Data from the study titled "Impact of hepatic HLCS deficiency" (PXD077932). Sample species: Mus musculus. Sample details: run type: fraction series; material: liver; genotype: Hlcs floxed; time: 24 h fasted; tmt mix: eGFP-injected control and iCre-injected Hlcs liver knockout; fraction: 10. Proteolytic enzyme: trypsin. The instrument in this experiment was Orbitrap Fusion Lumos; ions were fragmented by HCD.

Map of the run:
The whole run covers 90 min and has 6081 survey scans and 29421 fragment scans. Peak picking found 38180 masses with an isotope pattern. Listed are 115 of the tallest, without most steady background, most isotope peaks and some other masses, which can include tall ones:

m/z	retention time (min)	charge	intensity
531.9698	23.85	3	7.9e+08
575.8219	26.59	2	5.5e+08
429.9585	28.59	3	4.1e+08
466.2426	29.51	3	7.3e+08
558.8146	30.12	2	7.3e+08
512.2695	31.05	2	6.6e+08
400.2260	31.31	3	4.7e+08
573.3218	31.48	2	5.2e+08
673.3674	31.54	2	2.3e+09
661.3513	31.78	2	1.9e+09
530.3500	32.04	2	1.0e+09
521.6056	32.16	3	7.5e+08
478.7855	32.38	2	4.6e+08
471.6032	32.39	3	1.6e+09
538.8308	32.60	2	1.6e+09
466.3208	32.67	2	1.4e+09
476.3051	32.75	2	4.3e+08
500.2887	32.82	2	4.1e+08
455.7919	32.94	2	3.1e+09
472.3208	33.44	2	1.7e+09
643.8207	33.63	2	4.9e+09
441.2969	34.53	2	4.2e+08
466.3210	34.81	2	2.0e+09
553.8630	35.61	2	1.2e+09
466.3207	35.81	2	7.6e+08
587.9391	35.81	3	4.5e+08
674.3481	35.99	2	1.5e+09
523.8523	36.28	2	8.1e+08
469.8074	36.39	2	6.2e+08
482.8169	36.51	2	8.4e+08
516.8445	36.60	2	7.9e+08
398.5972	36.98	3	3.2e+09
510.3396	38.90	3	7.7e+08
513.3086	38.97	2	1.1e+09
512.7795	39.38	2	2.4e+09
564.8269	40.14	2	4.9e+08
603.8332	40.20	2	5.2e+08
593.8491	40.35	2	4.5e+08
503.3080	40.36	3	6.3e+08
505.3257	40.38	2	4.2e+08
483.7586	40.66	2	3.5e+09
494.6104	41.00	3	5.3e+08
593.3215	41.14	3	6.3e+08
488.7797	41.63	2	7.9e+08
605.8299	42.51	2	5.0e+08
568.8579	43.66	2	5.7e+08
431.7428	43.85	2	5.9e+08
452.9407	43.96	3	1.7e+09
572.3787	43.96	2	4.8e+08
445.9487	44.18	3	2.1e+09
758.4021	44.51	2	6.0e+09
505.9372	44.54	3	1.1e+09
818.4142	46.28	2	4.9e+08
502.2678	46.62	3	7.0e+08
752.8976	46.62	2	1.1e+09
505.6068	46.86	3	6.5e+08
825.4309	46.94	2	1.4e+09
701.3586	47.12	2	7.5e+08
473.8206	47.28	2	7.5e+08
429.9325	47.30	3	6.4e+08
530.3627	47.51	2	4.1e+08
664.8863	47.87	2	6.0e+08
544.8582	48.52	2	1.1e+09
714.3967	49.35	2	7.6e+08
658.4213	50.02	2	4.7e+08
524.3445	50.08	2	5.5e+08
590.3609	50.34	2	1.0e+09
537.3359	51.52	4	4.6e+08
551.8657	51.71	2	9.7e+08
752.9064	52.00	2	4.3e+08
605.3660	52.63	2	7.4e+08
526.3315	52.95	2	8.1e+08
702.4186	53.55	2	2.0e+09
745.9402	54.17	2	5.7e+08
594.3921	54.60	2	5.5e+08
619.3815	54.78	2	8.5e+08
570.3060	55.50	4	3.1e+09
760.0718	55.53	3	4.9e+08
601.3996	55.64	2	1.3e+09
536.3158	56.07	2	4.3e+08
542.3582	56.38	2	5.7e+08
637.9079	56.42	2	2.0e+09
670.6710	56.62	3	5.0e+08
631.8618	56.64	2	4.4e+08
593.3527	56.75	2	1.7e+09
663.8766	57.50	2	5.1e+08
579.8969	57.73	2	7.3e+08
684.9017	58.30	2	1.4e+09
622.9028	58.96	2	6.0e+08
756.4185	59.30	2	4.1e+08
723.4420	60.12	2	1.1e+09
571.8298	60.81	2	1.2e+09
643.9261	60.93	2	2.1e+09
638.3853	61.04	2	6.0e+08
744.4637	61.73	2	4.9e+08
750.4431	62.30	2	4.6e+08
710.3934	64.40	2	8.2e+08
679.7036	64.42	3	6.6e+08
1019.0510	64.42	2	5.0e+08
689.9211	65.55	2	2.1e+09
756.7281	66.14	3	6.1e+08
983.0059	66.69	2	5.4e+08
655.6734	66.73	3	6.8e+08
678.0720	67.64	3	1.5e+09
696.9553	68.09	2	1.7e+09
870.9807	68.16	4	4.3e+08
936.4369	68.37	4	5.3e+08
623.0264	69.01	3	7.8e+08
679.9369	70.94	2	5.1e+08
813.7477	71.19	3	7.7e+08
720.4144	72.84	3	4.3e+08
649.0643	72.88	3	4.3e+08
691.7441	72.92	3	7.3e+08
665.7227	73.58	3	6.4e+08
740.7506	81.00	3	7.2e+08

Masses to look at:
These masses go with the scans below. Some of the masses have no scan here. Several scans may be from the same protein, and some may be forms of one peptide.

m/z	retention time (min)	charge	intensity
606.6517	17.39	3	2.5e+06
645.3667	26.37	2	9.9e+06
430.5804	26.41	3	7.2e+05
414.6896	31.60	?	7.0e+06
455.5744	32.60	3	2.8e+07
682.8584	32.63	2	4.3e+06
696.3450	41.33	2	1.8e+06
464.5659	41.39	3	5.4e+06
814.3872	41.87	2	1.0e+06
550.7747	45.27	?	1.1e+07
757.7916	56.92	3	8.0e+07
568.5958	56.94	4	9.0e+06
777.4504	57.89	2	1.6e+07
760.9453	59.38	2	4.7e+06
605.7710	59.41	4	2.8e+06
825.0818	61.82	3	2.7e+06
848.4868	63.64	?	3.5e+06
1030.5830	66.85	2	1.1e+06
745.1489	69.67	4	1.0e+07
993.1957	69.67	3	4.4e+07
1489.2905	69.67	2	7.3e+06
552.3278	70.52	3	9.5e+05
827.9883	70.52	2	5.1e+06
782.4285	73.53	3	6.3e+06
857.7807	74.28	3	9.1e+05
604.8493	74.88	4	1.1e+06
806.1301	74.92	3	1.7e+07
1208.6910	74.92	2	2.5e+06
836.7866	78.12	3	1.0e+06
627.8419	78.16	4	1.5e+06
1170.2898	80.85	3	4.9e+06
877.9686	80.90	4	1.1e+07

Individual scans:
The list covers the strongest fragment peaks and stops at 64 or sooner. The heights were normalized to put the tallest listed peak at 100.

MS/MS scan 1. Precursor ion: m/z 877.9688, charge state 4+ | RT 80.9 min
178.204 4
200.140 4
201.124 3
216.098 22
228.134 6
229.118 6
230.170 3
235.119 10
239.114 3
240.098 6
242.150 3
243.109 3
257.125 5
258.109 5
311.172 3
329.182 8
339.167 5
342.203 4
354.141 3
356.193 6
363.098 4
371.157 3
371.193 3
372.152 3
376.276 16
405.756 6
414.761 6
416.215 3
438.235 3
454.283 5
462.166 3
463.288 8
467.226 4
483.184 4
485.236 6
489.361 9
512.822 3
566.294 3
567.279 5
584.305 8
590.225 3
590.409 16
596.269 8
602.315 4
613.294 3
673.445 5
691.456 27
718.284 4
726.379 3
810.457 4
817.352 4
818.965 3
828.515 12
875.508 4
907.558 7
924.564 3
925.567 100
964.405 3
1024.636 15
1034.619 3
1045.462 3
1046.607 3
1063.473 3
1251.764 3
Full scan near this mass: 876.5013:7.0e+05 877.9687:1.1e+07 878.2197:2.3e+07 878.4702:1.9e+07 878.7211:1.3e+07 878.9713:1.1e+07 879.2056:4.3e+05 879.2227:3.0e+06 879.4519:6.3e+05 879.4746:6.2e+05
Marked peaks: y_1+ +K[TMT6plex] 376.276; y_2+ +I 489.361; y_3+ +T 590.409; y_4+ +T 691.456; y_5+ +H 828.515; y_5++ 414.761; y_6+ +P 925.567; y_6++ 463.288; y_7+ +V 1024.636; y_7++ 512.822; y_9+ +NI 1251.764; y_12++ +QEQ 818.965; y_13++ +L 875.508; b_2+ +TN 216.098; b_3+ +L 329.182; b_4+ +S 416.215; b_6+ +SV 602.315; b_9+ +SDC[Carbamidomethyl] 964.405; b_10+ +V 1063.473; y_4-H2O+ 673.445; y_5-H2O++ 405.756; y_6-H2O+ 907.558; y_6-H2O++ 454.283; y_12-NH3++ 810.457; b_3-H2O+ 311.172; b_5-H2O+ 485.236; b_6-H2O+ 584.305; b_10-H2O+ 1045.462; int(NL-CO) 200.140; int(LS) 201.124; int(NL) 228.134; int(VE) 229.118; int(PH) 235.119; int(HT) 239.114; int(QE-H2O) 240.098; int(LQ) 242.150; int(QN) 243.109; int(QQ) 257.125; int(QE) 258.109; int(VEL) 342.203; int(EQN-H2O) 354.141; int(VQQ) 356.193; int(SDC[Carbamidomethyl]) 363.098; int(LQE) 371.193; int(EQN) 372.152; int(VSDC[Carbamidomethyl]) 462.166; cleaved tag 230.170
Ranking:
* TNLSSVSDC[Carbamidomethyl]VQQVVELLQEQNIVPHTTIK[TMT6plex] (almost certain)

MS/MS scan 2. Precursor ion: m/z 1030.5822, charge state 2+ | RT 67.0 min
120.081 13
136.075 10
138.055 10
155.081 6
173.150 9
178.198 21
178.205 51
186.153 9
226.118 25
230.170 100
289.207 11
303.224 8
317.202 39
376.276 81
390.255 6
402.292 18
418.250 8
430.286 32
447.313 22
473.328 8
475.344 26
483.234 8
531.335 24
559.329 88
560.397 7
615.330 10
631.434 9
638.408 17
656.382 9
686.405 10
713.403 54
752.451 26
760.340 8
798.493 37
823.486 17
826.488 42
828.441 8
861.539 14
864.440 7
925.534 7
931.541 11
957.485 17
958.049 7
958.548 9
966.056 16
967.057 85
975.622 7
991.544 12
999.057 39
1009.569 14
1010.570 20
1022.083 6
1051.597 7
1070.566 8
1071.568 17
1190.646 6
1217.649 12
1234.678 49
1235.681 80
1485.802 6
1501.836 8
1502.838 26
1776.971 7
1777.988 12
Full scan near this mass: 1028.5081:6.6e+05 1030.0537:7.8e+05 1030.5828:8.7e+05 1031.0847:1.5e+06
Marked peaks: y_1+ +K[TMT6plex] 376.276; y_2+ +V 475.344; y_3+ +Y 638.408; y_4+ +N 752.451; y_5+ +A 823.486; y_6+ +W 1009.569; y_8+ +PQ 1234.678; y_11+ +PGI 1501.836; b_1+ +[TMT6plex]-S 317.202; b_2+ +L 430.286; b_3+ +E 559.329; b_4+ +P 656.382; b_5+ +G 713.403; b_6+ +I 826.488; b_8+ +PQ 1051.597; y_8-NH3+ 1217.649; a_1+ 289.207; a_2+ 402.292; a_3+ 531.335; a_6+ 798.493; int(PG) 155.081; int(PQ) 226.118; int(PQWA) 483.234; int(PQWANY) 760.340; imm. Y 136.075; cleaved tag 230.170
Ranking:
* [TMT6plex]-SLEPGIPQWANYVK[TMT6plex] (almost certain)

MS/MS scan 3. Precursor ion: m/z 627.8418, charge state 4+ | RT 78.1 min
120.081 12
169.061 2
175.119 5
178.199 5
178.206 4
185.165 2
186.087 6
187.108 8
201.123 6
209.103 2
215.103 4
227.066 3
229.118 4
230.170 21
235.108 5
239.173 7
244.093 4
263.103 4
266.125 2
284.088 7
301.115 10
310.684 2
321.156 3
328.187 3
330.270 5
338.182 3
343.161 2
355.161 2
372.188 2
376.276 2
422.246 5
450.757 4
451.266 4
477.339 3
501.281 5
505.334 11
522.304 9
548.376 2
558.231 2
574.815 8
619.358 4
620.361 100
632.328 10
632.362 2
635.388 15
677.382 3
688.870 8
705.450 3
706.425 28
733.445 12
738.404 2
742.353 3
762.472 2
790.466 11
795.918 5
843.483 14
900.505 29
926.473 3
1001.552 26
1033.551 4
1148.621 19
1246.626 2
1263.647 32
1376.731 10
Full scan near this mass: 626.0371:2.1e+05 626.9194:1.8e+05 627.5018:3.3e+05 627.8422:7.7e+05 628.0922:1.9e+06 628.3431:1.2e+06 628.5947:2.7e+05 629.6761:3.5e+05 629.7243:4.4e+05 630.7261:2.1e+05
Marked peaks: y_1+ +R 175.119; y_2+ +Y 338.182; y_3+ +L 451.266; y_4+ +A 522.304; y_5+ +L 635.388; y_6+ +A 706.425; y_7+ +H 843.483; y_7++ 422.246; y_8+ +G 900.505; y_8++ 450.757; y_9+ +T 1001.552; y_9++ 501.281; y_10+ +F 1148.621; y_10++ 574.815; y_11+ +D 1263.647; y_11++ 632.328; y_12+ +I 1376.731; y_12++ 688.870; y_13++ +V 738.404; y_14++ +D 795.918; b_2+ +K[TMT6plex]F 505.334; b_3+ +D 620.361; b_3++ 310.684; b_4+ +L 733.445; b_5+ +G 790.466; b_7+ +QD 1033.551; y_2-NH3+ 321.156; y_11-NH3+ 1246.626; a_1+ 330.270; a_2+ 477.339; a_4+ 705.450; a_5+ 762.472; int(GQ) 186.087; int(DV-CO) 187.108; int(DL-CO) 201.123; int(HA) 209.103; int(DV) 215.103; int(DL) 229.118; int(FD-CO) 235.108; int(QD) 244.093; int(FD) 263.103; int(GHA) 266.125; int(GQD) 301.115; int(DVI) 328.187; int(QDV) 343.161; imm. F 120.081; cleaved tag 230.170
Ranking:
* K[TMT6plex]FDLGQDVIDFTGHALALYR (almost certain)

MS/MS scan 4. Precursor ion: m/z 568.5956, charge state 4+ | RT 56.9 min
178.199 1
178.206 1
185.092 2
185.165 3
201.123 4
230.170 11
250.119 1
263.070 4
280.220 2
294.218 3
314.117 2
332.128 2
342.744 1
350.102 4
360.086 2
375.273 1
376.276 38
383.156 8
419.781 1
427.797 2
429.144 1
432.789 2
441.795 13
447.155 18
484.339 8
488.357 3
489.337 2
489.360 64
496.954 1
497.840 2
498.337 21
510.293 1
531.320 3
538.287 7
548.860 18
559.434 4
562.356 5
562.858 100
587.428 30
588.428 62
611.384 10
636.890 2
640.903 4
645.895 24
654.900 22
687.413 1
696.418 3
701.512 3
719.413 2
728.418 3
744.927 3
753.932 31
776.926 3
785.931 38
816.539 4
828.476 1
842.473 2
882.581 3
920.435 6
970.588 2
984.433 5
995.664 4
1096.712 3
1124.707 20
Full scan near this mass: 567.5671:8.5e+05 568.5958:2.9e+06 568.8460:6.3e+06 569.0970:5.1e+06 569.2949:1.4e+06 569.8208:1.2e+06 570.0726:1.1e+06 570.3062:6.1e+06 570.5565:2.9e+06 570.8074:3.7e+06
Marked peaks: y_1+ +K[TMT6plex] 376.276; y_2+ +L 489.360; y_3+ +V 588.428; y_4+ +I 701.512; y_5+ +D 816.539; b_1+ +[TMT6plex]-K[TMT6plex] 587.428; b_1++ 294.218; b_2++ +P 342.744; b_4+ +PT 882.581; b_4++ 441.795; b_5+ +L 995.664; b_5++ 498.337; b_6+ +E 1124.707; b_6++ 562.858; b_7++ +P 611.384; b_8++ +S 654.900; b_9++ +M[Oxidation] 728.418; b_10++ +D 785.931; b_11++ +I 842.473; b_4-H2O++ 432.789; b_8-H2O++ 645.895; b_9-H2O++ 719.413; b_10-H2O++ 776.926; a_1+ 559.434; a_6+ 1096.712; int(PS) 185.092; int(M[Oxidation]D) 263.070; int(PSM[Oxidation]-H2O) 314.117; int(PSM[Oxidation]) 332.128; int(SM[Oxidation]D) 350.102; int(PSM[Oxidation]D) 447.155; int(PPTLE) 538.287; cleaved tag 230.170
Ranking:
* [TMT6plex]-K[TMT6plex]PPTLEPSM[Oxidation]DIVLK[TMT6plex] (almost certain)

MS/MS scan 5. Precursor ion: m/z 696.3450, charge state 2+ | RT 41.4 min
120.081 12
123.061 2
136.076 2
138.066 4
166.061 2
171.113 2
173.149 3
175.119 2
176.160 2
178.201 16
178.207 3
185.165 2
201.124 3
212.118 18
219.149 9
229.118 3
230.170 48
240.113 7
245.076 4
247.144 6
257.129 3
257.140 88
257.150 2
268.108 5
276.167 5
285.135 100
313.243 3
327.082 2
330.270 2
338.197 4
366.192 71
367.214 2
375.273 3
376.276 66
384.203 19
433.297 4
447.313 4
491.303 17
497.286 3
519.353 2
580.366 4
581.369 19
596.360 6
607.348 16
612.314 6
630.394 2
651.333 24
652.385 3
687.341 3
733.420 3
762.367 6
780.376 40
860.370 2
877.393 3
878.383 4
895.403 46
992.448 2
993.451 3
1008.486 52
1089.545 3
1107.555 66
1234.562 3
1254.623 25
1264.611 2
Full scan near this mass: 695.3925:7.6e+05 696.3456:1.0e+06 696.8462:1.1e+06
Marked peaks: y_1+ +K[TMT6plex] 376.276; y_2+ +D 491.303; y_3+ +C[Carbamidomethyl] 651.333; y_4+ +E 780.376; y_5+ +D 895.403; y_6+ +L 1008.486; y_7+ +V 1107.555; y_8+ +F 1254.623; b_2+ +HF 285.135; b_3+ +V 384.203; b_4+ +L 497.286; b_5+ +D 612.314; y_4-H2O+ 762.367; y_5-H2O+ 877.393; y_5-NH3+ 878.383; y_7-H2O+ 1089.545; b_3-H2O+ 366.192; a_2+ 257.140; precursor-H2O++ 687.341; int(LD-CO) 201.124; int(FV-CO) 219.149; int(LD) 229.118; int(DE) 245.076; int(FV) 247.144; imm. F 120.081; cleaved tag 230.170
Ranking:
* HFVLDEC[Carbamidomethyl]DK[TMT6plex] (almost certain)

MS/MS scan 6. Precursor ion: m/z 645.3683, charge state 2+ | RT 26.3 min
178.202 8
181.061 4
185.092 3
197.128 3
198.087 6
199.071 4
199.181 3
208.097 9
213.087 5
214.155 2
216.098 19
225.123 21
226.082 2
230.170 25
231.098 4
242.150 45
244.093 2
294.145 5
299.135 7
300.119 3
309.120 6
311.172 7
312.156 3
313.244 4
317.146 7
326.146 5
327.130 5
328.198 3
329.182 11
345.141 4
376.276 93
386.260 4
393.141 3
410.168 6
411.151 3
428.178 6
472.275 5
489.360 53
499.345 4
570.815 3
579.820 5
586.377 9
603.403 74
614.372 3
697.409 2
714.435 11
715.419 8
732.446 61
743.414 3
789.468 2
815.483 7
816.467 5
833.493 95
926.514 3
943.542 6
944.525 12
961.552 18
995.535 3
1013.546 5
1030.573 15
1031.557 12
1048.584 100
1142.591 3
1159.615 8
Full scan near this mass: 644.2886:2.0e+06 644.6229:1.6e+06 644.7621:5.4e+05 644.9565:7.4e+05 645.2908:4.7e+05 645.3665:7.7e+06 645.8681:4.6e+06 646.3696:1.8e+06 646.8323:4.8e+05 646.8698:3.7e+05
Marked peaks: y_1+ +K[TMT6plex] 376.276; y_2+ +L 489.360; y_3+ +N 603.403; y_4+ +E 732.446; y_5+ +T 833.493; y_6+ +Q 961.552; y_7+ +S 1048.584; b_2+ +LQ 242.150; b_3+ +S 329.182; y_3-NH3+ 586.377; y_4-H2O+ 714.435; y_4-NH3+ 715.419; y_5-H2O+ 815.483; y_5-NH3+ 816.467; y_6-H2O+ 943.542; y_6-NH3+ 944.525; y_6-H2O++ 472.275; y_7-H2O+ 1030.573; y_7-NH3+ 1031.557; y_8-NH3+ 1159.615; y_8-H2O++ 579.820; b_2-NH3+ 225.123; b_3-H2O+ 311.172; b_3-NH3+ 312.156; a_2+ 214.155; int(QS-H2O) 198.087; int(TE-H2O) 213.087; int(QS) 216.098; int(EN-H2O) 226.082; int(TE) 231.098; int(EN) 244.093; int(SQT-H2O) 299.135; int(SQT) 317.146; int(TEN-H2O) 327.130; int(TEN) 345.141; cleaved tag 230.170
Ranking:
* LQSQTENLK[TMT6plex] (almost certain)

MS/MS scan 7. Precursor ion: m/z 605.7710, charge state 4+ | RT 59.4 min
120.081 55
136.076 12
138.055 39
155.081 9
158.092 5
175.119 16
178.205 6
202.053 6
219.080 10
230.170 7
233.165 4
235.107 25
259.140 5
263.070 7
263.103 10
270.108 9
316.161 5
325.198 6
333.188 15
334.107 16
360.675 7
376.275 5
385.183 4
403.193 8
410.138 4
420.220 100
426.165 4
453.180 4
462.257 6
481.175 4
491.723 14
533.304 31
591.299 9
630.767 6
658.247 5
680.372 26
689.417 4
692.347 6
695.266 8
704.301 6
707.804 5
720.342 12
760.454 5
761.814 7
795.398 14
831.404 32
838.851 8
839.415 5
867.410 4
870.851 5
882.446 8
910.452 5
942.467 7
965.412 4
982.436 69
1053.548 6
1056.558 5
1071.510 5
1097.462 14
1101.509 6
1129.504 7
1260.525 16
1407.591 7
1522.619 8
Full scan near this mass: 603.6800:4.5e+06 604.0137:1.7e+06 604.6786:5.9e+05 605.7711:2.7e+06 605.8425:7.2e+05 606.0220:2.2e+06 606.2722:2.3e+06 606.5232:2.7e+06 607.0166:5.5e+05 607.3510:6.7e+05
Marked peaks: y_1+ +R 175.119; y_3+ +GT 333.188; y_4+ +S 420.220; y_5+ +I 533.304; y_6+ +F 680.372; y_7+ +D 795.398; y_8+ +F 942.467; y_9+ +E 1071.510; y_14++ 831.404; b_2+ +AM[Oxidation] 219.080; b_3+ +D 334.107; b_4+ +F 481.175; b_14++ 870.851; y_1-NH3+ 158.092; y_2-NH3+ 259.140; y_3-NH3+ 316.161; y_4-NH3+ 403.193; b_2-CH4SO+ 155.081; b_3-CH4SO+ 270.108; b_6-CH4SO+ 695.266; a_4+ 453.180; int(DF-CO) 235.107; int(M[Oxidation]D) 263.070; int(DF) 263.103; int(PAR) 325.198; int(M[Oxidation]DF) 410.138; int(DFY) 426.165; int(PARH) 462.257; int(PARHE) 591.299; int(PARHEE) 720.342; imm. F 120.081; imm. Y 136.076
Ranking:
* AM[Oxidation]DFYDPARHEEFDFISGTR (almost certain)

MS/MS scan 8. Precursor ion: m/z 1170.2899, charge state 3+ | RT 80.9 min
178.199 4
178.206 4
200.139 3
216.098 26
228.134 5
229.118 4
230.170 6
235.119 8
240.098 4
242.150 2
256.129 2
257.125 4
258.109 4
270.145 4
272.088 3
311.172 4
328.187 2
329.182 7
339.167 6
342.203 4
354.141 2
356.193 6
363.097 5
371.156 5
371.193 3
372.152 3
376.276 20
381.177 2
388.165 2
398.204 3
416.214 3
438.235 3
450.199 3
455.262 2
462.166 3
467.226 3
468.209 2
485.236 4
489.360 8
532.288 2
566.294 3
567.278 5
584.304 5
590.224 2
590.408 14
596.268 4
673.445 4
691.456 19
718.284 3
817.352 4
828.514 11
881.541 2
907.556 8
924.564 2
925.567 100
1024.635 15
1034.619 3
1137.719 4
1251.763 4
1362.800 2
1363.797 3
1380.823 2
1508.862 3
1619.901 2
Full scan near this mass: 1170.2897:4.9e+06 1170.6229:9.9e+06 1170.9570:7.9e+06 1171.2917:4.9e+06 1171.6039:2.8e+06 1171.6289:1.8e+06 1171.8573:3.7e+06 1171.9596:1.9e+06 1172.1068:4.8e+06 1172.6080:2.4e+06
The same neutral mass as scan 1, at another charge and at about the same time. Shared peaks include scan 1's y_1+, y_2+, y_3+, y_4+, y_5+, y_6+, y_7+ and y_9+.
Marked peaks: y_1+ +K[TMT6plex] 376.276; y_2+ +I 489.360; y_3+ +T 590.408; y_4+ +T 691.456; y_5+ +H 828.514; y_6+ +P 925.567; y_7+ +V 1024.635; y_8+ +I 1137.719; y_9+ +N 1251.763; y_11+ +EQ 1508.862; b_2+ +TN 216.098; b_3+ +L 329.182; b_4+ +S 416.214; y_4-H2O+ 673.445; y_6-H2O+ 907.556; y_10-NH3+ 1362.800; y_12-NH3+ 1619.901; b_3-H2O+ 311.172; b_4-H2O+ 398.204; b_5-H2O+ 485.236; b_6-H2O+ 584.304; int(NL-CO) 200.139; int(NL) 228.134; int(VE) 229.118; int(PH) 235.119; int(QE-H2O) 240.098; int(LQ) 242.150; int(QQ) 257.125; int(QE) 258.109; int(VVE) 328.187; int(VEL) 342.203; int(EQN-H2O) 354.141; int(VQQ) 356.193; int(SDC[Carbamidomethyl]) 363.097; int(LQE) 371.193; int(EQN) 372.152; int(C[Carbamidomethyl]VQ) 388.165; int(VQQV) 455.262; int(VSDC[Carbamidomethyl]) 462.166; cleaved tag 230.170; y_10-NH3+ isotope 1363.797
Ranking:
* TNLSSVSDC[Carbamidomethyl]VQQVVELLQEQNIVPHTTIK[TMT6plex] (highly likely)

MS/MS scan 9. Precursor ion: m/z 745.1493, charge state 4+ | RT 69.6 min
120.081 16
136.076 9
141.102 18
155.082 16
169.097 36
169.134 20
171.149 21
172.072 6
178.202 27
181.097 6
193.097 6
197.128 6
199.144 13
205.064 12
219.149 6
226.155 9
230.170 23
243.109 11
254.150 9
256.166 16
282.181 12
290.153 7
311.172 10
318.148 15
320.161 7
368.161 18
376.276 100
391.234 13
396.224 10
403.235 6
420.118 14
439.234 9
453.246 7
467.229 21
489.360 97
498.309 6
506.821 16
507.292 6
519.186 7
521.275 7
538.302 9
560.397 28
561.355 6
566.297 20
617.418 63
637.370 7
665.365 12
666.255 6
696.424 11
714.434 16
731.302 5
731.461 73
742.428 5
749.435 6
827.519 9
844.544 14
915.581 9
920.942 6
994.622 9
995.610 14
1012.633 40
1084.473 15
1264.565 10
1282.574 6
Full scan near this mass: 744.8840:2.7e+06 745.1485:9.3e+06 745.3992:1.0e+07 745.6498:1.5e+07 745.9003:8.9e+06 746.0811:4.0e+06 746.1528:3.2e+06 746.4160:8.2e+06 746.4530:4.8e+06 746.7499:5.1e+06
Marked peaks: y_1+ +K[TMT6plex] 376.276; y_2+ +L 489.360; y_3+ +A 560.397; y_4+ +G 617.418; y_5+ +N 731.461; y_6+ +I 844.544; y_7+ +A 915.581; y_8+ +P 1012.633; y_8++ 506.821; b_2+ +VV 199.144; b_3+ +G 256.166; b_5+ +YF 566.297; b_6+ +V 665.365; b_10+ 1084.473; b_12+ +PT 1282.574; y_5-NH3+ 714.434; y_6-NH3+ 827.519; y_8-NH3+ 995.610; y_8-NH3++ 498.309; b_12-H2O+ 1264.565; a_2+ 171.149; a_5+ 538.302; a_6+ 637.370; int(PA-CO) 141.102; int(GP) 155.082; int(PA) 169.097; int(PV-CO) 169.134; int(NG) 172.072; int(PV) 197.128; int(M[Oxidation]G) 205.064; int(NGA) 243.109; int(GPV) 254.150; int(PAI) 282.181; int(IM[Oxidation]G) 318.148; int(VGY) 320.161; int(GYF) 368.161; int(PAIN) 396.224; int(SGC[Carbamidomethyl]D) 420.118; int(PAING) 453.246; int(VGYF) 467.229; imm. F 120.081; imm. Y 136.076; cleaved tag 230.170
Ranking:
* VVGYFVSGC[Carbamidomethyl]DPTIM[Oxidation]GIGPVPAINGALK[TMT6plex] (highly likely)

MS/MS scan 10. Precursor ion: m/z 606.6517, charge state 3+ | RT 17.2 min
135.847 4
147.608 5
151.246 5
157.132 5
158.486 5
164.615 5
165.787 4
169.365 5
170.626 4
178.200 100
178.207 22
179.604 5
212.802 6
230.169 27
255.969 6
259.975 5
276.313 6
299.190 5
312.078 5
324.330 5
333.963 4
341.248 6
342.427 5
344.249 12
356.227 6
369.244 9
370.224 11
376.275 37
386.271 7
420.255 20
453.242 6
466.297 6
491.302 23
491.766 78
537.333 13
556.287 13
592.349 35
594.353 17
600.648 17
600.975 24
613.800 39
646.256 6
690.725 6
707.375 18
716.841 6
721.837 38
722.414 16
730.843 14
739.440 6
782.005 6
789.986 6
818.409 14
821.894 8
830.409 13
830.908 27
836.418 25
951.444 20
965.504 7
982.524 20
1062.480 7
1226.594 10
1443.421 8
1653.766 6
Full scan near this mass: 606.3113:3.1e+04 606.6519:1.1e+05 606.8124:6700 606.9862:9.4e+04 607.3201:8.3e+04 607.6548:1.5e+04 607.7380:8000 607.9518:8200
Marked peaks: y_1+ +K[TMT6plex] 376.275; y_2+ +D 491.302; y_3+ +T 592.349; y_4+ +D 707.375; y_5+ +E 836.418; y_6+ +D 951.444; y_11++ 716.841; b_1+ +[TMT6plex]-R 386.271; b_5+ 739.440; b_5++ 370.224; b_7+ +QD 982.524; b_7++ 491.766; b_8++ +E 556.287; b_9+ +D 1226.594; b_9++ 613.800; b_11++ +TD 721.837; y_5-H2O+ 818.409; y_7-NH3+ 1062.480; b_2-NH3+ 466.297; b_3-NH3+ 537.333; b_4-NH3+ 594.353; b_5-NH3+ 722.414; b_7-NH3+ 965.504; precursor-H2O+++ 600.648; precursor-NH3+++ 600.975; cleaved tag 230.169
Ranking:
* [TMT6plex]-RPAGQQDEDTDK[TMT6plex] (almost certain)

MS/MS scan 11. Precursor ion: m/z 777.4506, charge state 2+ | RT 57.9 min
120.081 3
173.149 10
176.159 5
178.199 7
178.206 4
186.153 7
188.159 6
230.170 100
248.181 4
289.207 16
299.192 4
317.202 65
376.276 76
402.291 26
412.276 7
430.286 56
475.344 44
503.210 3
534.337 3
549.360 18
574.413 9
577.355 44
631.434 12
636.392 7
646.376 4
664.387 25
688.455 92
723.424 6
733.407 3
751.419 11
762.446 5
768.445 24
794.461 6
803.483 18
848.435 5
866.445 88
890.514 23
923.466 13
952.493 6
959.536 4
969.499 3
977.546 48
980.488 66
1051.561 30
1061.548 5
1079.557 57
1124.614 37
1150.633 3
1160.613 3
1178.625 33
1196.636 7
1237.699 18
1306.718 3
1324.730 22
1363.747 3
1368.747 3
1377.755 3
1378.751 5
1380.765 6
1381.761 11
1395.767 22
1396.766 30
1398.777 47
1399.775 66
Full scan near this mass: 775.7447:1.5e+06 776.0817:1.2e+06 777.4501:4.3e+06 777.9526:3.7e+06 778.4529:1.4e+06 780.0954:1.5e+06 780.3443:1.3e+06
Marked peaks: y_1+ +K[TMT6plex] 376.276; y_2+ +V 475.344; y_3+ +V 574.413; y_4+ +G 631.434; y_5+ +G 688.455; y_6+ +N[Deamidated] 803.483; y_7+ +S 890.514; y_8+ +S 977.546; y_9+ +F 1124.614; y_10+ +L 1237.699; b_1+ +[TMT6plex]-S 317.202; b_2+ +L 430.286; b_3+ +F 577.355; b_4+ +S 664.387; b_5+ +S 751.419; b_6+ +N[Deamidated] 866.445; b_7+ +G 923.466; b_8+ +G 980.488; b_9+ +V 1079.557; b_10+ +V 1178.625; y_8-H2O+ 959.536; b_2-H2O+ 412.276; b_4-H2O+ 646.376; b_5-H2O+ 733.407; b_6-H2O+ 848.435; b_9-H2O+ 1061.548; b_10-H2O+ 1160.613; a_1+ 289.207; a_2+ 402.291; a_3+ 549.360; a_4+ 636.392; a_5+ 723.424; a_8+ 952.493; a_9+ 1051.561; a_10+ 1150.633; precursor-H2O++ 768.445; imm. F 120.081; cleaved tag 230.170
Ranking:
* [TMT6plex]-SLFSSN[Deamidated]GGVVK[TMT6plex] (almost certain)

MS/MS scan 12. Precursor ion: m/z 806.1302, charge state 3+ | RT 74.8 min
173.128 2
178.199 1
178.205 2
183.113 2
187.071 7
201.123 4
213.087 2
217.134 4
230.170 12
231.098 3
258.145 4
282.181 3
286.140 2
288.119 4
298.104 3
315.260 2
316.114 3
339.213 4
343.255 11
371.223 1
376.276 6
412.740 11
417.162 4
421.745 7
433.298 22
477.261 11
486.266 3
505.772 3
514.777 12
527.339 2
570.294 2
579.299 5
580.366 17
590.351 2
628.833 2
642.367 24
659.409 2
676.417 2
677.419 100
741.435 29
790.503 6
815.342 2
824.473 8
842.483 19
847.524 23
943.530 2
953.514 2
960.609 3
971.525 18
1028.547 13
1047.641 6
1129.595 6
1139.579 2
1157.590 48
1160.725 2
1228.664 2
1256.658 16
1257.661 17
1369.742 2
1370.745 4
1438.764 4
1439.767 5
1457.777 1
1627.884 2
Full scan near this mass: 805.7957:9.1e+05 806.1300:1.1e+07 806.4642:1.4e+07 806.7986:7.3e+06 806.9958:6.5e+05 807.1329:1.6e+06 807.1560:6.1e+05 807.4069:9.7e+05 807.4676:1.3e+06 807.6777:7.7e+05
Marked peaks: y_1+ +K[TMT6plex] 376.276; y_2+ +G 433.298; y_3+ +F 580.366; y_4+ +P 677.419; y_4++ 339.213; y_5+ +L 790.503; y_6+ +G 847.524; y_7+ +L 960.609; y_8+ +S 1047.641; y_9+ +I 1160.725; b_1+ +[TMT6plex]-L 343.255; b_3+ +PS 527.339; b_4+ +D 642.367; b_5+ +V 741.435; b_6+ +T 842.483; b_7+ +E 971.525; b_8+ +G 1028.547; b_9+ +E 1157.590; b_10+ +V 1256.658; b_11+ +I 1369.742; y_4-H2O+ 659.409; b_6-H2O+ 824.473; b_7-H2O+ 953.514; b_9-H2O+ 1139.579; b_12-H2O+ 1438.764; a_1+ 315.260; a_7+ 943.530; a_9+ 1129.595; a_10+ 1228.664; int(VT-CO) 173.128; int(VT-H2O) 183.113; int(EG) 187.071; int(VT) 201.123; int(TE-H2O) 213.087; int(TE) 231.098; int(SLG) 258.145; int(GEV) 286.140; int(TEG) 288.119; int(EGE-H2O) 298.104; int(EGE) 316.114; int(TEGE) 417.162; cleaved tag 230.170; b_10+ isotope 1257.661; b_11+ isotope 1370.745; b_12-H2O+ isotope 1439.767
Ranking:
* [TMT6plex]-LPSDVTEGEVISLGLPFGK[TMT6plex] (almost certain)

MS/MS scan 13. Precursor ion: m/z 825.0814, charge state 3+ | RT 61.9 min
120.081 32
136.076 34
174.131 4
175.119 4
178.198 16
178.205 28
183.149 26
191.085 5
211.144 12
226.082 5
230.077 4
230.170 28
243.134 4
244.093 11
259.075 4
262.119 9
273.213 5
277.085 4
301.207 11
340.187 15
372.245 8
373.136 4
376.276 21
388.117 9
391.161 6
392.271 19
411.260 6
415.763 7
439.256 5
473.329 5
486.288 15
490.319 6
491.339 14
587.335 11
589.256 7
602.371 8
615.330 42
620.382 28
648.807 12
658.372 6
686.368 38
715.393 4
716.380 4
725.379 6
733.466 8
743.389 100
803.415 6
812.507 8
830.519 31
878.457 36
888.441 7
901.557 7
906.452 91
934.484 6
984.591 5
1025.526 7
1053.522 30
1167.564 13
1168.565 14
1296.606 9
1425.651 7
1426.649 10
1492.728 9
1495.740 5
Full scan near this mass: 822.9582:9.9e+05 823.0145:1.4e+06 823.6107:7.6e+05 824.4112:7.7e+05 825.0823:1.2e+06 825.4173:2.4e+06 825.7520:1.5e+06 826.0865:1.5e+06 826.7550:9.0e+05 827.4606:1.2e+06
Marked peaks: none
Ranking: unidentified

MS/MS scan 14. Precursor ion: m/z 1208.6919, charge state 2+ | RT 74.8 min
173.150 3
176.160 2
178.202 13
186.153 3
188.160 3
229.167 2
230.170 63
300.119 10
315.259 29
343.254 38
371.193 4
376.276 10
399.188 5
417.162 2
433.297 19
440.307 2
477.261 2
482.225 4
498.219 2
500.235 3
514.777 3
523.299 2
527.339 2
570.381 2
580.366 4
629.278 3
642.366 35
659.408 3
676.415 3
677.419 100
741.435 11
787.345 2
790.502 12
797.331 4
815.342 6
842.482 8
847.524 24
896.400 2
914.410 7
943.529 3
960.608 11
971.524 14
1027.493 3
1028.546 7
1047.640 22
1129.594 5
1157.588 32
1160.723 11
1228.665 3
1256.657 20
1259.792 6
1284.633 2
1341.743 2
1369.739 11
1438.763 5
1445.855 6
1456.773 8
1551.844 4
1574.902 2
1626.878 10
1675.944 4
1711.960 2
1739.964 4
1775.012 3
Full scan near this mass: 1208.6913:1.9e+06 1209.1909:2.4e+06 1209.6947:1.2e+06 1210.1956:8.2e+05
Same neutral mass as scan 12, at another charge and at about the same time. Shared peaks include that scan's y_2+, y_3+, y_4+, y_5+, y_6+, y_7+, y_8+ and y_9+.
Marked peaks: y_1+ +K[TMT6plex] 376.276; y_2+ +G 433.297; y_3+ +F 580.366; y_4+ +P 677.419; y_5+ +L 790.502; y_6+ +G 847.524; y_7+ +L 960.608; y_8+ +S 1047.640; y_9+ +I 1160.723; y_10+ +V 1259.792; y_12+ +GE 1445.855; y_13+ +E 1574.902; y_14+ +T 1675.944; y_15+ +V 1775.012; b_1+ +[TMT6plex]-L 343.254; b_2+ +P 440.307; b_3+ +S 527.339; b_4+ +D 642.366; b_5+ +V 741.435; b_6+ +T 842.482; b_7+ +E 971.524; b_8+ +G 1028.546; b_9+ +E 1157.588; b_10+ +V 1256.657; b_11+ +I 1369.739; b_12+ +S 1456.773; b_14+ +LG 1626.878; b_15+ +L 1739.964; y_4-H2O+ 659.408; b_12-H2O+ 1438.763; b_13-H2O+ 1551.844; a_1+ 315.259; a_7+ 943.529; a_9+ 1129.594; a_10+ 1228.665; a_11+ 1341.743; a_15+ 1711.960; int(PSD) 300.119; int(PSDV) 399.188; int(TEGE) 417.162; int(PSDVT) 500.235; int(PSDVTE) 629.278; cleaved tag 230.170
Ranking:
* [TMT6plex]-LPSDVTEGEVISLGLPFGK[TMT6plex] (almost certain)

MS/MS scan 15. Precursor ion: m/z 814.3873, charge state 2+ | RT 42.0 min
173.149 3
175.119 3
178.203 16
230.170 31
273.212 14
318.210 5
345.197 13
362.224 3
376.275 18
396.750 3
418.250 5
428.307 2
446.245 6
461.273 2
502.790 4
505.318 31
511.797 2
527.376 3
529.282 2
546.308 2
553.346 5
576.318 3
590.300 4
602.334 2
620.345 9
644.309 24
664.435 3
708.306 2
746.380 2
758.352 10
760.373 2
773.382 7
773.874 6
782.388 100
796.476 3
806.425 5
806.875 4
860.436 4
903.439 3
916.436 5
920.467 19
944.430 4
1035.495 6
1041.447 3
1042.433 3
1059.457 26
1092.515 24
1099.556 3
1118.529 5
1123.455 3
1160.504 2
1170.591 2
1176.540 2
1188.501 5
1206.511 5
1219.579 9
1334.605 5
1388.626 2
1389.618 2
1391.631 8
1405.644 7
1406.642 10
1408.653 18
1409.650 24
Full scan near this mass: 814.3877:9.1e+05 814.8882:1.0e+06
Marked peaks: y_1+ +K[TMT6plex] 376.275; y_2+ +E 505.318; y_3+ +D 620.345; y_4+ +W 806.425; y_5+ +N 920.467; y_6+ +D 1035.495; b_1+ +[TMT6plex]-D 345.197; b_2+ +T 446.245; b_4+ +M[Oxidation]D 708.306; b_7+ +NWD 1123.455; y_3-H2O+ 602.334; y_5-NH3+ 903.439; y_7-CH4SO+ 1118.529; y_8-CH4SO+ 1219.579; b_3-CH4SO+ 529.282; b_4-CH4SO+ 644.309; b_5-CH4SO+ 758.352; b_6-CH4SO+ 944.430; b_7-CH4SO+ 1059.457; b_8-CH4SO+ 1188.501; a_2+ 418.250; precursor-CH4SO++ 782.388; cleaved tag 230.170
Ranking:
* [TMT6plex]-DTM[Oxidation]DNWDEK[TMT6plex] (almost certain)

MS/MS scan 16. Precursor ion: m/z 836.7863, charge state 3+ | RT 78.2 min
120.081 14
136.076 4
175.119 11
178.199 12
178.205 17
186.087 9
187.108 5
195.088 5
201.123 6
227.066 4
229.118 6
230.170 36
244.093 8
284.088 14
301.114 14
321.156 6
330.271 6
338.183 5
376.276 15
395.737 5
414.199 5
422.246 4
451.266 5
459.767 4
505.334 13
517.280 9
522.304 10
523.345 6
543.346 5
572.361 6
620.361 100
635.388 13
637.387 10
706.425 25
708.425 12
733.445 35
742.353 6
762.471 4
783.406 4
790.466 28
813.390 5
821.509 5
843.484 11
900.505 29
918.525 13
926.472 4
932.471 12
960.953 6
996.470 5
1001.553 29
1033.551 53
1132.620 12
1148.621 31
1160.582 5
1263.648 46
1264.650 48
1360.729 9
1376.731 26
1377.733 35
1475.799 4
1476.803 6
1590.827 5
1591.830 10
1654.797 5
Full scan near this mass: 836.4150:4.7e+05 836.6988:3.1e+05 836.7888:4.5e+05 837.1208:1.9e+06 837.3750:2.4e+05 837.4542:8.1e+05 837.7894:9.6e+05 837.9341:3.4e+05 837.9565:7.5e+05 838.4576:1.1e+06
The same neutral mass as scan 3, at another charge and at about the same time. Shared peaks include scan 3's y_6+, y_7+, y_7++, y_8+, y_9+, y_10+, y_11+ and y_12+.
Marked peaks: y_1+ +R 175.119; y_2+ +Y 338.183; y_3+ +L 451.266; y_4+ +A 522.304; y_5+ +L 635.388; y_6+ +A 706.425; y_7+ +H 843.484; y_7++ 422.246; y_8+ +G 900.505; y_9+ +T 1001.553; y_10+ +F 1148.621; y_11+ +D 1263.648; y_12+ +I 1376.731; y_13+ +V 1475.799; y_14+ +D 1590.827; b_2+ +K[TMT6plex]F 505.334; b_3+ +D 620.361; b_4+ +L 733.445; b_5+ +G 790.466; b_5++ 395.737; b_6+ +Q 918.525; b_6++ 459.767; b_7+ +D 1033.551; b_7++ 517.280; b_8+ +V 1132.620; b_10+ +ID 1360.729; y_2-NH3+ 321.156; b_12-NH3+ 1591.830; a_1+ 330.271; a_5+ 762.471; int(GQ) 186.087; int(GH) 195.088; int(DL-CO) 201.123; int(DL) 229.118; int(QD) 244.093; int(GQD) 301.114; int(DLGQ) 414.199; imm. F 120.081; imm. Y 136.076; cleaved tag 230.170; y_11+ isotope 1264.650; y_12+ isotope 1377.733; y_13+ isotope 1476.803
Ranking:
* K[TMT6plex]FDLGQDVIDFTGHALALYR (almost certain)

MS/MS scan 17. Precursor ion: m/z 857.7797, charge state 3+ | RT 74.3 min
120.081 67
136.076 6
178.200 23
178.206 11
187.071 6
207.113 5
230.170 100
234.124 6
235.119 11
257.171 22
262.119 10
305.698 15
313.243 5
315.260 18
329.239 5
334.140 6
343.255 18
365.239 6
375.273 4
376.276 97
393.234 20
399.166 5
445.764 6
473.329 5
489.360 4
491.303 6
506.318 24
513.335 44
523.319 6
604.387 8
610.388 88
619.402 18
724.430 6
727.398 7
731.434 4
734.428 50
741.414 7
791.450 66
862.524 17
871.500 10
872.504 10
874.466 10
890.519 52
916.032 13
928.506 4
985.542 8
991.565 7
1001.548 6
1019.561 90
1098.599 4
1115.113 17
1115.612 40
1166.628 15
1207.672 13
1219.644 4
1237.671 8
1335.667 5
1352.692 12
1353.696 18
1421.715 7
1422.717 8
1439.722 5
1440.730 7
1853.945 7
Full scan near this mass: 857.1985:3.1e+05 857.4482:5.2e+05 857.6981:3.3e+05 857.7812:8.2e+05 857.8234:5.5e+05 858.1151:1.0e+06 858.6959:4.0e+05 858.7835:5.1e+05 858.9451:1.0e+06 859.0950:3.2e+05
Marked peaks: y_1+ +K[TMT6plex] 376.276; y_2+ +H 513.335; y_2++ 257.171; y_3+ +P 610.388; y_3++ 305.698; y_4+ +N 724.430; y_5+ +F 871.500; y_6+ +N 985.542; y_8+ +SF 1219.644; b_1+ +[TMT6plex]-Y 393.234; b_2+ +L 506.318; b_3+ +L 619.402; b_4+ +N[Deamidated] 734.428; b_5+ +G 791.450; b_6+ +V 890.519; b_7+ +E 1019.561; b_8+ +F 1166.628; b_9+ +A 1237.671; b_10+ +D 1352.692; b_11+ +S 1439.722; b_6-H2O+ 872.504; b_7-H2O+ 1001.548; b_10-NH3+ 1335.667; b_11-H2O+ 1421.715; a_1+ 365.239; a_6+ 862.524; a_7+ 991.565; int(AD) 187.071; int(FN-CO) 234.124; int(PH) 235.119; int(FN) 262.119; int(FAD) 334.140; imm. F 120.081; imm. Y 136.076; cleaved tag 230.170; b_10+ isotope 1353.696; b_11-H2O+ isotope 1422.717; b_11+ isotope 1440.730
Ranking:
* [TMT6plex]-YLLN[Deamidated]GVEFADSFNFNPHK[TMT6plex] (almost certain)

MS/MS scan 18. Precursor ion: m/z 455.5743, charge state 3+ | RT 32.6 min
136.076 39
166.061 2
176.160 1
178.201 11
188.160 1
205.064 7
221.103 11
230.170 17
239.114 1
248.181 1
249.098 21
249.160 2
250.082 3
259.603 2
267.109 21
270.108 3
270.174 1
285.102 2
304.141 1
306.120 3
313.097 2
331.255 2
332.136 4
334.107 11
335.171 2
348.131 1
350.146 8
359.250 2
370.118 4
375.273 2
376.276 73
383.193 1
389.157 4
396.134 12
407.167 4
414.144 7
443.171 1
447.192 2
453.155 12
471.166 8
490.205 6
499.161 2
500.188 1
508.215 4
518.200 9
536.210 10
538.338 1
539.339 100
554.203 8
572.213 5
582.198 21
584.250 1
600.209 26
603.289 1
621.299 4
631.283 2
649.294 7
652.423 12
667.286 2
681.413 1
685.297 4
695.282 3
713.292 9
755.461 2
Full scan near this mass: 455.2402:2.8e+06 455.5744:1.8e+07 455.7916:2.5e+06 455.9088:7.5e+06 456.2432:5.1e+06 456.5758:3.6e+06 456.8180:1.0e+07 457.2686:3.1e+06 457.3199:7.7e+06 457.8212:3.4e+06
Marked peaks: y_1+ +K[TMT6plex] 376.276; y_2+ +Y 539.339; y_2++ 270.174; y_3+ +L 652.423; b_2+ +EH 267.109; b_3+ +M[Oxidation] 414.144; b_4+ +G 471.166; b_5+ +E 600.209; b_6+ +I 713.292; y_1-NH3+ 359.250; b_2-H2O+ 249.098; b_3-CH4SO+ 350.146; b_3-H2O+ 396.134; b_4-CH4SO+ 407.167; b_4-H2O+ 453.155; b_5-CH4SO+ 536.210; b_5-H2O+ 582.198; b_6-CH4SO+ 649.294; b_6-H2O+ 695.282; a_2+ 239.114; a_4+ 443.171; a_5+ 572.213; a_6+ 685.297; int(M[Oxidation]G) 205.064; int(HM[Oxidation]) 285.102; int(M[Oxidation]GE) 334.107; int(M[Oxidation]GEI) 447.192; imm. Y 136.076; cleaved tag 230.170
Ranking:
* EHM[Oxidation]GEILYK[TMT6plex] (almost certain)

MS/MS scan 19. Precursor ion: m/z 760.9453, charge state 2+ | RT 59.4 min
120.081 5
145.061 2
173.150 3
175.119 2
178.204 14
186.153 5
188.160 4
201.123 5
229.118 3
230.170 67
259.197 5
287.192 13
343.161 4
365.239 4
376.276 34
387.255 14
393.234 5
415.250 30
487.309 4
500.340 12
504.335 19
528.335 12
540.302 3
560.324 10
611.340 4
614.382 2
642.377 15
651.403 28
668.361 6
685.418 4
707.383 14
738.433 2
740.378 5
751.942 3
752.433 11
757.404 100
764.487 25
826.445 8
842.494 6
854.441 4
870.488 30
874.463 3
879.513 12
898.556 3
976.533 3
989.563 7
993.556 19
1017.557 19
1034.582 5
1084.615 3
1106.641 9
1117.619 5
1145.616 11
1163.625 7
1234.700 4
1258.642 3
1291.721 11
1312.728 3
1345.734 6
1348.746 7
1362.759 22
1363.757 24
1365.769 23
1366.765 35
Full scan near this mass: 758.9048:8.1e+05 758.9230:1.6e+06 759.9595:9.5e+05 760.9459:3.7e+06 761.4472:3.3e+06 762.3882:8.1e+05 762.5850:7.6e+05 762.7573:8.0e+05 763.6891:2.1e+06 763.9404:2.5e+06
Marked peaks: y_1+ +K[TMT6plex] 376.276; y_2+ +Q 504.335; y_3+ +F 651.403; y_4+ +I 764.487; y_5+ +D 879.513; y_6+ +N 993.556; y_7+ +I 1106.641; y_8+ +Q 1234.700; b_1+ +[TMT6plex]-G 287.192; b_2+ +Q 415.250; b_3+ +I 528.335; b_4+ +N 642.377; b_5+ +D 757.404; b_6+ +I 870.488; b_7+ +F 1017.557; b_8+ +Q 1145.616; y_2-NH3+ 487.309; y_6-NH3+ 976.533; b_5-NH3+ 740.378; a_1+ 259.197; a_2+ 387.255; a_3+ 500.340; a_4+ 614.382; a_6+ 842.494; a_7+ 989.563; a_8+ 1117.619; precursor-H2O++ 751.942; precursor-NH3++ 752.433; int(DI-CO) 201.123; int(DI) 229.118; int(IND) 343.161; imm. F 120.081; cleaved tag 230.170
Ranking:
* [TMT6plex]-GQINDIFQK[TMT6plex] (almost certain)

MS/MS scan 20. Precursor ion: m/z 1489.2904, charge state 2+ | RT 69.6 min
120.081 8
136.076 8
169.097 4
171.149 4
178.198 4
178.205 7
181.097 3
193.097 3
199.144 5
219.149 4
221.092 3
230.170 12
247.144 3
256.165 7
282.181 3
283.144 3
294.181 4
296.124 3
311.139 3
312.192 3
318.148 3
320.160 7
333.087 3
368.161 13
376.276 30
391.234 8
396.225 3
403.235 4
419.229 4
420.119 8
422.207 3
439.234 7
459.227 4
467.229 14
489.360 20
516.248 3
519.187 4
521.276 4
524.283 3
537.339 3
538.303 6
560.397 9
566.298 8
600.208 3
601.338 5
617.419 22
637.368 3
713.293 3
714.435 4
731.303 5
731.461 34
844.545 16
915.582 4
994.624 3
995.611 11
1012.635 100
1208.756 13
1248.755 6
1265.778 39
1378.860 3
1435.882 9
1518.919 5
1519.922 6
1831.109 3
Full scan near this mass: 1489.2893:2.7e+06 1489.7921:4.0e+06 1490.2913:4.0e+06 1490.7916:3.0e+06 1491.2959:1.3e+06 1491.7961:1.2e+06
Same neutral mass as scan 9, in a different charge state and at about the same time. The peaks in common include that scan's y_1+, y_2+, y_3+, y_4+, y_5+, y_6+, y_7+ and y_8+.
Marked peaks: y_1+ +K[TMT6plex] 376.276; y_2+ +L 489.360; y_3+ +A 560.397; y_4+ +G 617.419; y_5+ +N 731.461; y_6+ +I 844.545; y_7+ +A 915.582; y_8+ +P 1012.635; y_10+ +PV 1208.756; y_11+ +G 1265.778; y_12+ +I 1378.860; y_13+ +G 1435.882; b_2+ +VV 199.144; b_3+ +G 256.165; b_4+ +Y 419.229; b_5+ +F 566.298; y_5-NH3+ 714.435; y_8-NH3+ 995.611; y_11-NH3+ 1248.755; y_14-CH4SO+ 1518.919; a_2+ 171.149; a_4+ 391.234; a_5+ 538.303; int(PA) 169.097; int(GY-CO) 193.097; int(FV-CO) 219.149; int(GY) 221.092; int(FV) 247.144; int(PAI) 282.181; int(YF-CO) 283.144; int(PVP) 294.181; int(YF) 311.139; int(PTI) 312.192; int(IM[Oxidation]G) 318.148; int(VGY) 320.160; int(GC[Carbamidomethyl]D) 333.087; int(GYF) 368.161; int(PAIN) 396.225; int(SGC[Carbamidomethyl]D) 420.119; int(PTIM[Oxidation]) 459.227; int(VGYF) 467.229; int(PTIM[Oxidation]G) 516.248; int(PAINGA) 524.283; imm. F 120.081; imm. Y 136.076; cleaved tag 230.170; y_14-CH4SO+ isotope 1519.922
Ranking:
* VVGYFVSGC[Carbamidomethyl]DPTIM[Oxidation]GIGPVPAINGALK[TMT6plex] (almost certain)

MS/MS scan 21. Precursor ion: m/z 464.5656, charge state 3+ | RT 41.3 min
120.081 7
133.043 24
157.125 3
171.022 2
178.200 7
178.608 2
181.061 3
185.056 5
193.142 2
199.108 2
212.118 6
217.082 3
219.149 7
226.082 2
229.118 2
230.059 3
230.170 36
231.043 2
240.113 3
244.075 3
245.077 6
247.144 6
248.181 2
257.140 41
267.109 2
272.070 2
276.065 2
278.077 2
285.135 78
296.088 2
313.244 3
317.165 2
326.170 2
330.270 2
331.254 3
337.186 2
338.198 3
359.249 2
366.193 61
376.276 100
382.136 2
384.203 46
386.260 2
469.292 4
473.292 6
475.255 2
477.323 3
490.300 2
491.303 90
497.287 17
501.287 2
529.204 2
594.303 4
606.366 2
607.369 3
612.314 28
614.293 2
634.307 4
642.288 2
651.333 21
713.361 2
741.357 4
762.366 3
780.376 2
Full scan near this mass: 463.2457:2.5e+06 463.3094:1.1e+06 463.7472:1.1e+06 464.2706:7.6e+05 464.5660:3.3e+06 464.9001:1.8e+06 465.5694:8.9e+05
The same neutral mass as scan 5, in a different charge state and at about the same time. Shared peaks include that scan's b_2+, b_3+, b_4+, b_5+, y_1+, y_2+, y_3+ and y_4+.
Marked peaks: y_1+ +K[TMT6plex] 376.276; y_2+ +D 491.303; y_3+ +C[Carbamidomethyl] 651.333; y_3++ 326.170; y_4+ +E 780.376; b_2+ +HF 285.135; b_3+ +V 384.203; b_4+ +L 497.287; b_5+ +D 612.314; b_6+ +E 741.357; y_1-NH3+ 359.249; y_2-H2O+ 473.292; y_3-NH3+ 634.307; y_3-H2O++ 317.165; y_4-H2O+ 762.366; b_3-H2O+ 366.193; b_5-H2O+ 594.303; a_2+ 257.140; a_4+ 469.292; a_6+ 713.361; int(DE-CO) 217.082; int(FV-CO) 219.149; int(LD) 229.118; int(DE) 245.077; int(FV) 247.144; int(C[Carbamidomethyl]D) 276.065; int(FVLD) 475.255; imm. F 120.081; imm. C(cam) 133.043; cleaved tag 230.170
Ranking:
* HFVLDEC[Carbamidomethyl]DK[TMT6plex] (almost certain)

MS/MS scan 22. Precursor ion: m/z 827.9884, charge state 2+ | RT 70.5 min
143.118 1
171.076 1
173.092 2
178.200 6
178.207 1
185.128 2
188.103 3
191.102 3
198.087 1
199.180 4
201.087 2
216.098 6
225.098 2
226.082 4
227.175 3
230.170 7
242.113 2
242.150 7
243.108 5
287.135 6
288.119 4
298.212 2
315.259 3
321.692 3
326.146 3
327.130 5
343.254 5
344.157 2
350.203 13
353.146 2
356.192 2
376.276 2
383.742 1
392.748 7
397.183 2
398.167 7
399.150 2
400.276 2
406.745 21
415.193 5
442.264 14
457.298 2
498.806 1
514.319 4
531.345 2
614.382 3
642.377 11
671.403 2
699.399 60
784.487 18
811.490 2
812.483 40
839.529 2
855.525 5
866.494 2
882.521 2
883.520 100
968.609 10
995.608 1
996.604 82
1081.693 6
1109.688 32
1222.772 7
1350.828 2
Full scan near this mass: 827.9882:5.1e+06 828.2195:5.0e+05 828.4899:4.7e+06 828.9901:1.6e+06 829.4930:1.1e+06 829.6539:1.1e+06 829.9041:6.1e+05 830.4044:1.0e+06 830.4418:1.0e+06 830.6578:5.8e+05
Marked peaks: y_2+ +TA 191.102; b_1+ +[TMT6plex]-I 343.254; b_2+ +G 400.276; b_3+ +G 457.298; b_4+ +G 514.319; b_5+ +Q 642.377; b_6+ +G 699.399; b_7+ +I 812.483; b_8+ +A 883.520; b_9+ +L 996.604; b_10+ +I 1109.688; b_11+ +I 1222.772; b_12+ +Q 1350.828; y_2-H2O+ 173.092; y_3-H2O+ 287.135; y_3-NH3+ 288.119; y_4-H2O+ 415.193; b_8-NH3+ 866.494; a_1+ 315.259; a_5+ 614.382; a_6+ 671.403; a_7+ 784.487; a_8+ 855.525; a_9+ 968.609; a_10+ 1081.693; int(IA) 185.128; int(NT-CO) 188.103; int(NT-H2O) 198.087; int(LI-CO) 199.180; int(NT) 216.098; int(LI) 227.175; int(IQ) 242.150; int(QN) 243.108; int(IAL) 298.212; int(QNT-H2O) 326.146; int(QNT) 344.157; int(IQN) 356.192; cleaved tag 230.170
Ranking:
* [TMT6plex]-IGGGQGIALIIQNTA (almost certain)

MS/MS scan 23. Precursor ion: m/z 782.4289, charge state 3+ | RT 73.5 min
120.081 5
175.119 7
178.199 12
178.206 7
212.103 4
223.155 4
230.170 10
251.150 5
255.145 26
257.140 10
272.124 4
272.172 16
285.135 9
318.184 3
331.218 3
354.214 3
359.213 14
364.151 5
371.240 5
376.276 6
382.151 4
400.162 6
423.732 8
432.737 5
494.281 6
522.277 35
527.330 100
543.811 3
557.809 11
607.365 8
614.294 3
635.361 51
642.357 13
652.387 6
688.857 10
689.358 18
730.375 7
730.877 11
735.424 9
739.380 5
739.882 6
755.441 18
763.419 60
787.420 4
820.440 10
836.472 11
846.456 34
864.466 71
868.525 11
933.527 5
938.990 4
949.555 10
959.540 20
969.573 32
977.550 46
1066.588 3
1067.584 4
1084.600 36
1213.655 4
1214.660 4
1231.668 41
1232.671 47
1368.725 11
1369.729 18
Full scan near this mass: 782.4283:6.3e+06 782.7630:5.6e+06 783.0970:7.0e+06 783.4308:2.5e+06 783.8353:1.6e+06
Marked peaks: y_1+ +R 175.119; y_2+ +P 272.172; y_3+ +V 371.240; y_5+ +GV 527.330; y_6+ +D 642.357; y_7+ +L 755.441; y_8+ +L 868.525; y_9+ +T 969.573; y_10+ +D 1084.600; y_11+ +F 1231.668; y_12+ +H 1368.725; b_1+ +[TMT6plex]-E 359.213; b_2+ +Y 522.277; b_3+ +L 635.361; b_4+ +Q 763.419; b_5+ +T 864.466; b_6+ +L 977.550; b_7++ +H 557.809; b_9++ +FD 688.857; b_10++ +T 739.380; y_2-NH3+ 255.145; y_3-NH3+ 354.214; y_10-H2O+ 1066.588; y_11-H2O+ 1213.655; b_5-H2O+ 846.456; b_6-H2O+ 959.540; b_10-H2O++ 730.375; a_1+ 331.218; a_2+ 494.281; a_3+ 607.365; a_4+ 735.424; a_5+ 836.472; a_6+ 949.555; int(LH-CO) 223.155; int(LH) 251.150; int(HF-CO) 257.140; int(DGV) 272.124; int(HF) 285.135; int(FDT) 364.151; int(HFD) 400.162; imm. F 120.081; cleaved tag 230.170; b_10-H2O++ isotope 730.877; b_10++ isotope 739.882; y_10-H2O+ isotope 1067.584; y_11-H2O+ isotope 1214.660; y_11+ isotope 1232.671; y_12+ isotope 1369.729
Ranking:
* [TMT6plex]-EYLQTLHFDTLLDGVVPR (almost certain)

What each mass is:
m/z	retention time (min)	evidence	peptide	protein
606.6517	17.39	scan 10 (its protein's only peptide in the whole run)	[TMT6plex]-RPAGQQDEDTDK[TMT6plex]	Tcirg1 (rests on one peptide)
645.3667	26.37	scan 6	LQSQTENLK[TMT6plex]	-
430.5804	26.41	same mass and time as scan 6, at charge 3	LQSQTENLK[TMT6plex]	-
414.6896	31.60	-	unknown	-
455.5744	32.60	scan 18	EHM[Oxidation]GEILYK[TMT6plex]	Atp6v1a
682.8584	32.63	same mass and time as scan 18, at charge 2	EHM[Oxidation]GEILYK[TMT6plex]	Atp6v1a
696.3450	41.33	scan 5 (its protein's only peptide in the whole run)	HFVLDEC[Carbamidomethyl]DK[TMT6plex]	Ddx39a (rests on one peptide)
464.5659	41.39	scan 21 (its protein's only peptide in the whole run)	HFVLDEC[Carbamidomethyl]DK[TMT6plex]	Ddx39a (rests on one peptide)
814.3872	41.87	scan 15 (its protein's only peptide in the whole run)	[TMT6plex]-DTM[Oxidation]DNWDEK[TMT6plex]	Zc3h15 (rests on one peptide)
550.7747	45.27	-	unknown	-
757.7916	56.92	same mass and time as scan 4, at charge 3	[TMT6plex]-K[TMT6plex]PPTLEPSM[Oxidation]DIVLK[TMT6plex]	Rrbp1
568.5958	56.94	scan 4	[TMT6plex]-K[TMT6plex]PPTLEPSM[Oxidation]DIVLK[TMT6plex]	Rrbp1
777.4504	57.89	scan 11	[TMT6plex]-SLFSSN[Deamidated]GGVVK[TMT6plex]	Ptbp1
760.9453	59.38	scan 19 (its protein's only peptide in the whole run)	[TMT6plex]-GQINDIFQK[TMT6plex]	Angptl3 (rests on one peptide)
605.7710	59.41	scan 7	AM[Oxidation]DFYDPARHEEFDFISGTR	Papss2
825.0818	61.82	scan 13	unknown	-
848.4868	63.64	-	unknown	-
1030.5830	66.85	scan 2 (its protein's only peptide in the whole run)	[TMT6plex]-SLEPGIPQWANYVK[TMT6plex]	Galk1 (rests on one peptide)
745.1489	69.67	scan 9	VVGYFVSGC[Carbamidomethyl]DPTIM[Oxidation]GIGPVPAINGALK[TMT6plex]	Acaa2
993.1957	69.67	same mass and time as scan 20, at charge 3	VVGYFVSGC[Carbamidomethyl]DPTIM[Oxidation]GIGPVPAINGALK[TMT6plex]	Acaa2
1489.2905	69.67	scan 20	VVGYFVSGC[Carbamidomethyl]DPTIM[Oxidation]GIGPVPAINGALK[TMT6plex]	Acaa2
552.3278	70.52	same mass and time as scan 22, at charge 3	[TMT6plex]-IGGGQGIALIIQNTA	Acaa2
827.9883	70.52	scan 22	[TMT6plex]-IGGGQGIALIIQNTA	Acaa2
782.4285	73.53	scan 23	[TMT6plex]-EYLQTLHFDTLLDGVVPR	Papss2
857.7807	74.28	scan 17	[TMT6plex]-YLLN[Deamidated]GVEFADSFNFNPHK[TMT6plex]	Ddc
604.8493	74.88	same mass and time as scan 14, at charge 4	[TMT6plex]-LPSDVTEGEVISLGLPFGK[TMT6plex]	Ptbp1
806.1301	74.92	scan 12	[TMT6plex]-LPSDVTEGEVISLGLPFGK[TMT6plex]	Ptbp1
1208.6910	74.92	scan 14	[TMT6plex]-LPSDVTEGEVISLGLPFGK[TMT6plex]	Ptbp1
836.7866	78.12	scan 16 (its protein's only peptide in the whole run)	K[TMT6plex]FDLGQDVIDFTGHALALYR	Gdi1 (rests on one peptide)
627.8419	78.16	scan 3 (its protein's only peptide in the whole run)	K[TMT6plex]FDLGQDVIDFTGHALALYR	Gdi1 (rests on one peptide)
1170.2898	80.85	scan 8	TNLSSVSDC[Carbamidomethyl]VQQVVELLQEQNIVPHTTIK[TMT6plex]	Papss2
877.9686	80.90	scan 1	TNLSSVSDC[Carbamidomethyl]VQQVVELLQEQNIVPHTTIK[TMT6plex]	Papss2

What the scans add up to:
- Scans 1, 7, 8 and 23: 3 peptides of Bifunctional 3'-phosphoadenosine 5'-phosphosulfate synthase 2 (Papss2, O88428). These scans cover residues 195-223, 277-294 and 567-586 of its 621 residues.
- Scans 9, 20 and 22: 2 peptides of 3-ketoacyl-CoA thiolase, mitochondrial (Acaa2, Q8BWT1). These scans cover residues 279-305 and 383-397 of its 397 residues.
- Scans 11, 12 and 14: 2 peptides of Polypyrimidine tract-binding protein 1 (Ptbp1, P17225). These scans cover residues 65-83 and 496-506 of its 555 residues.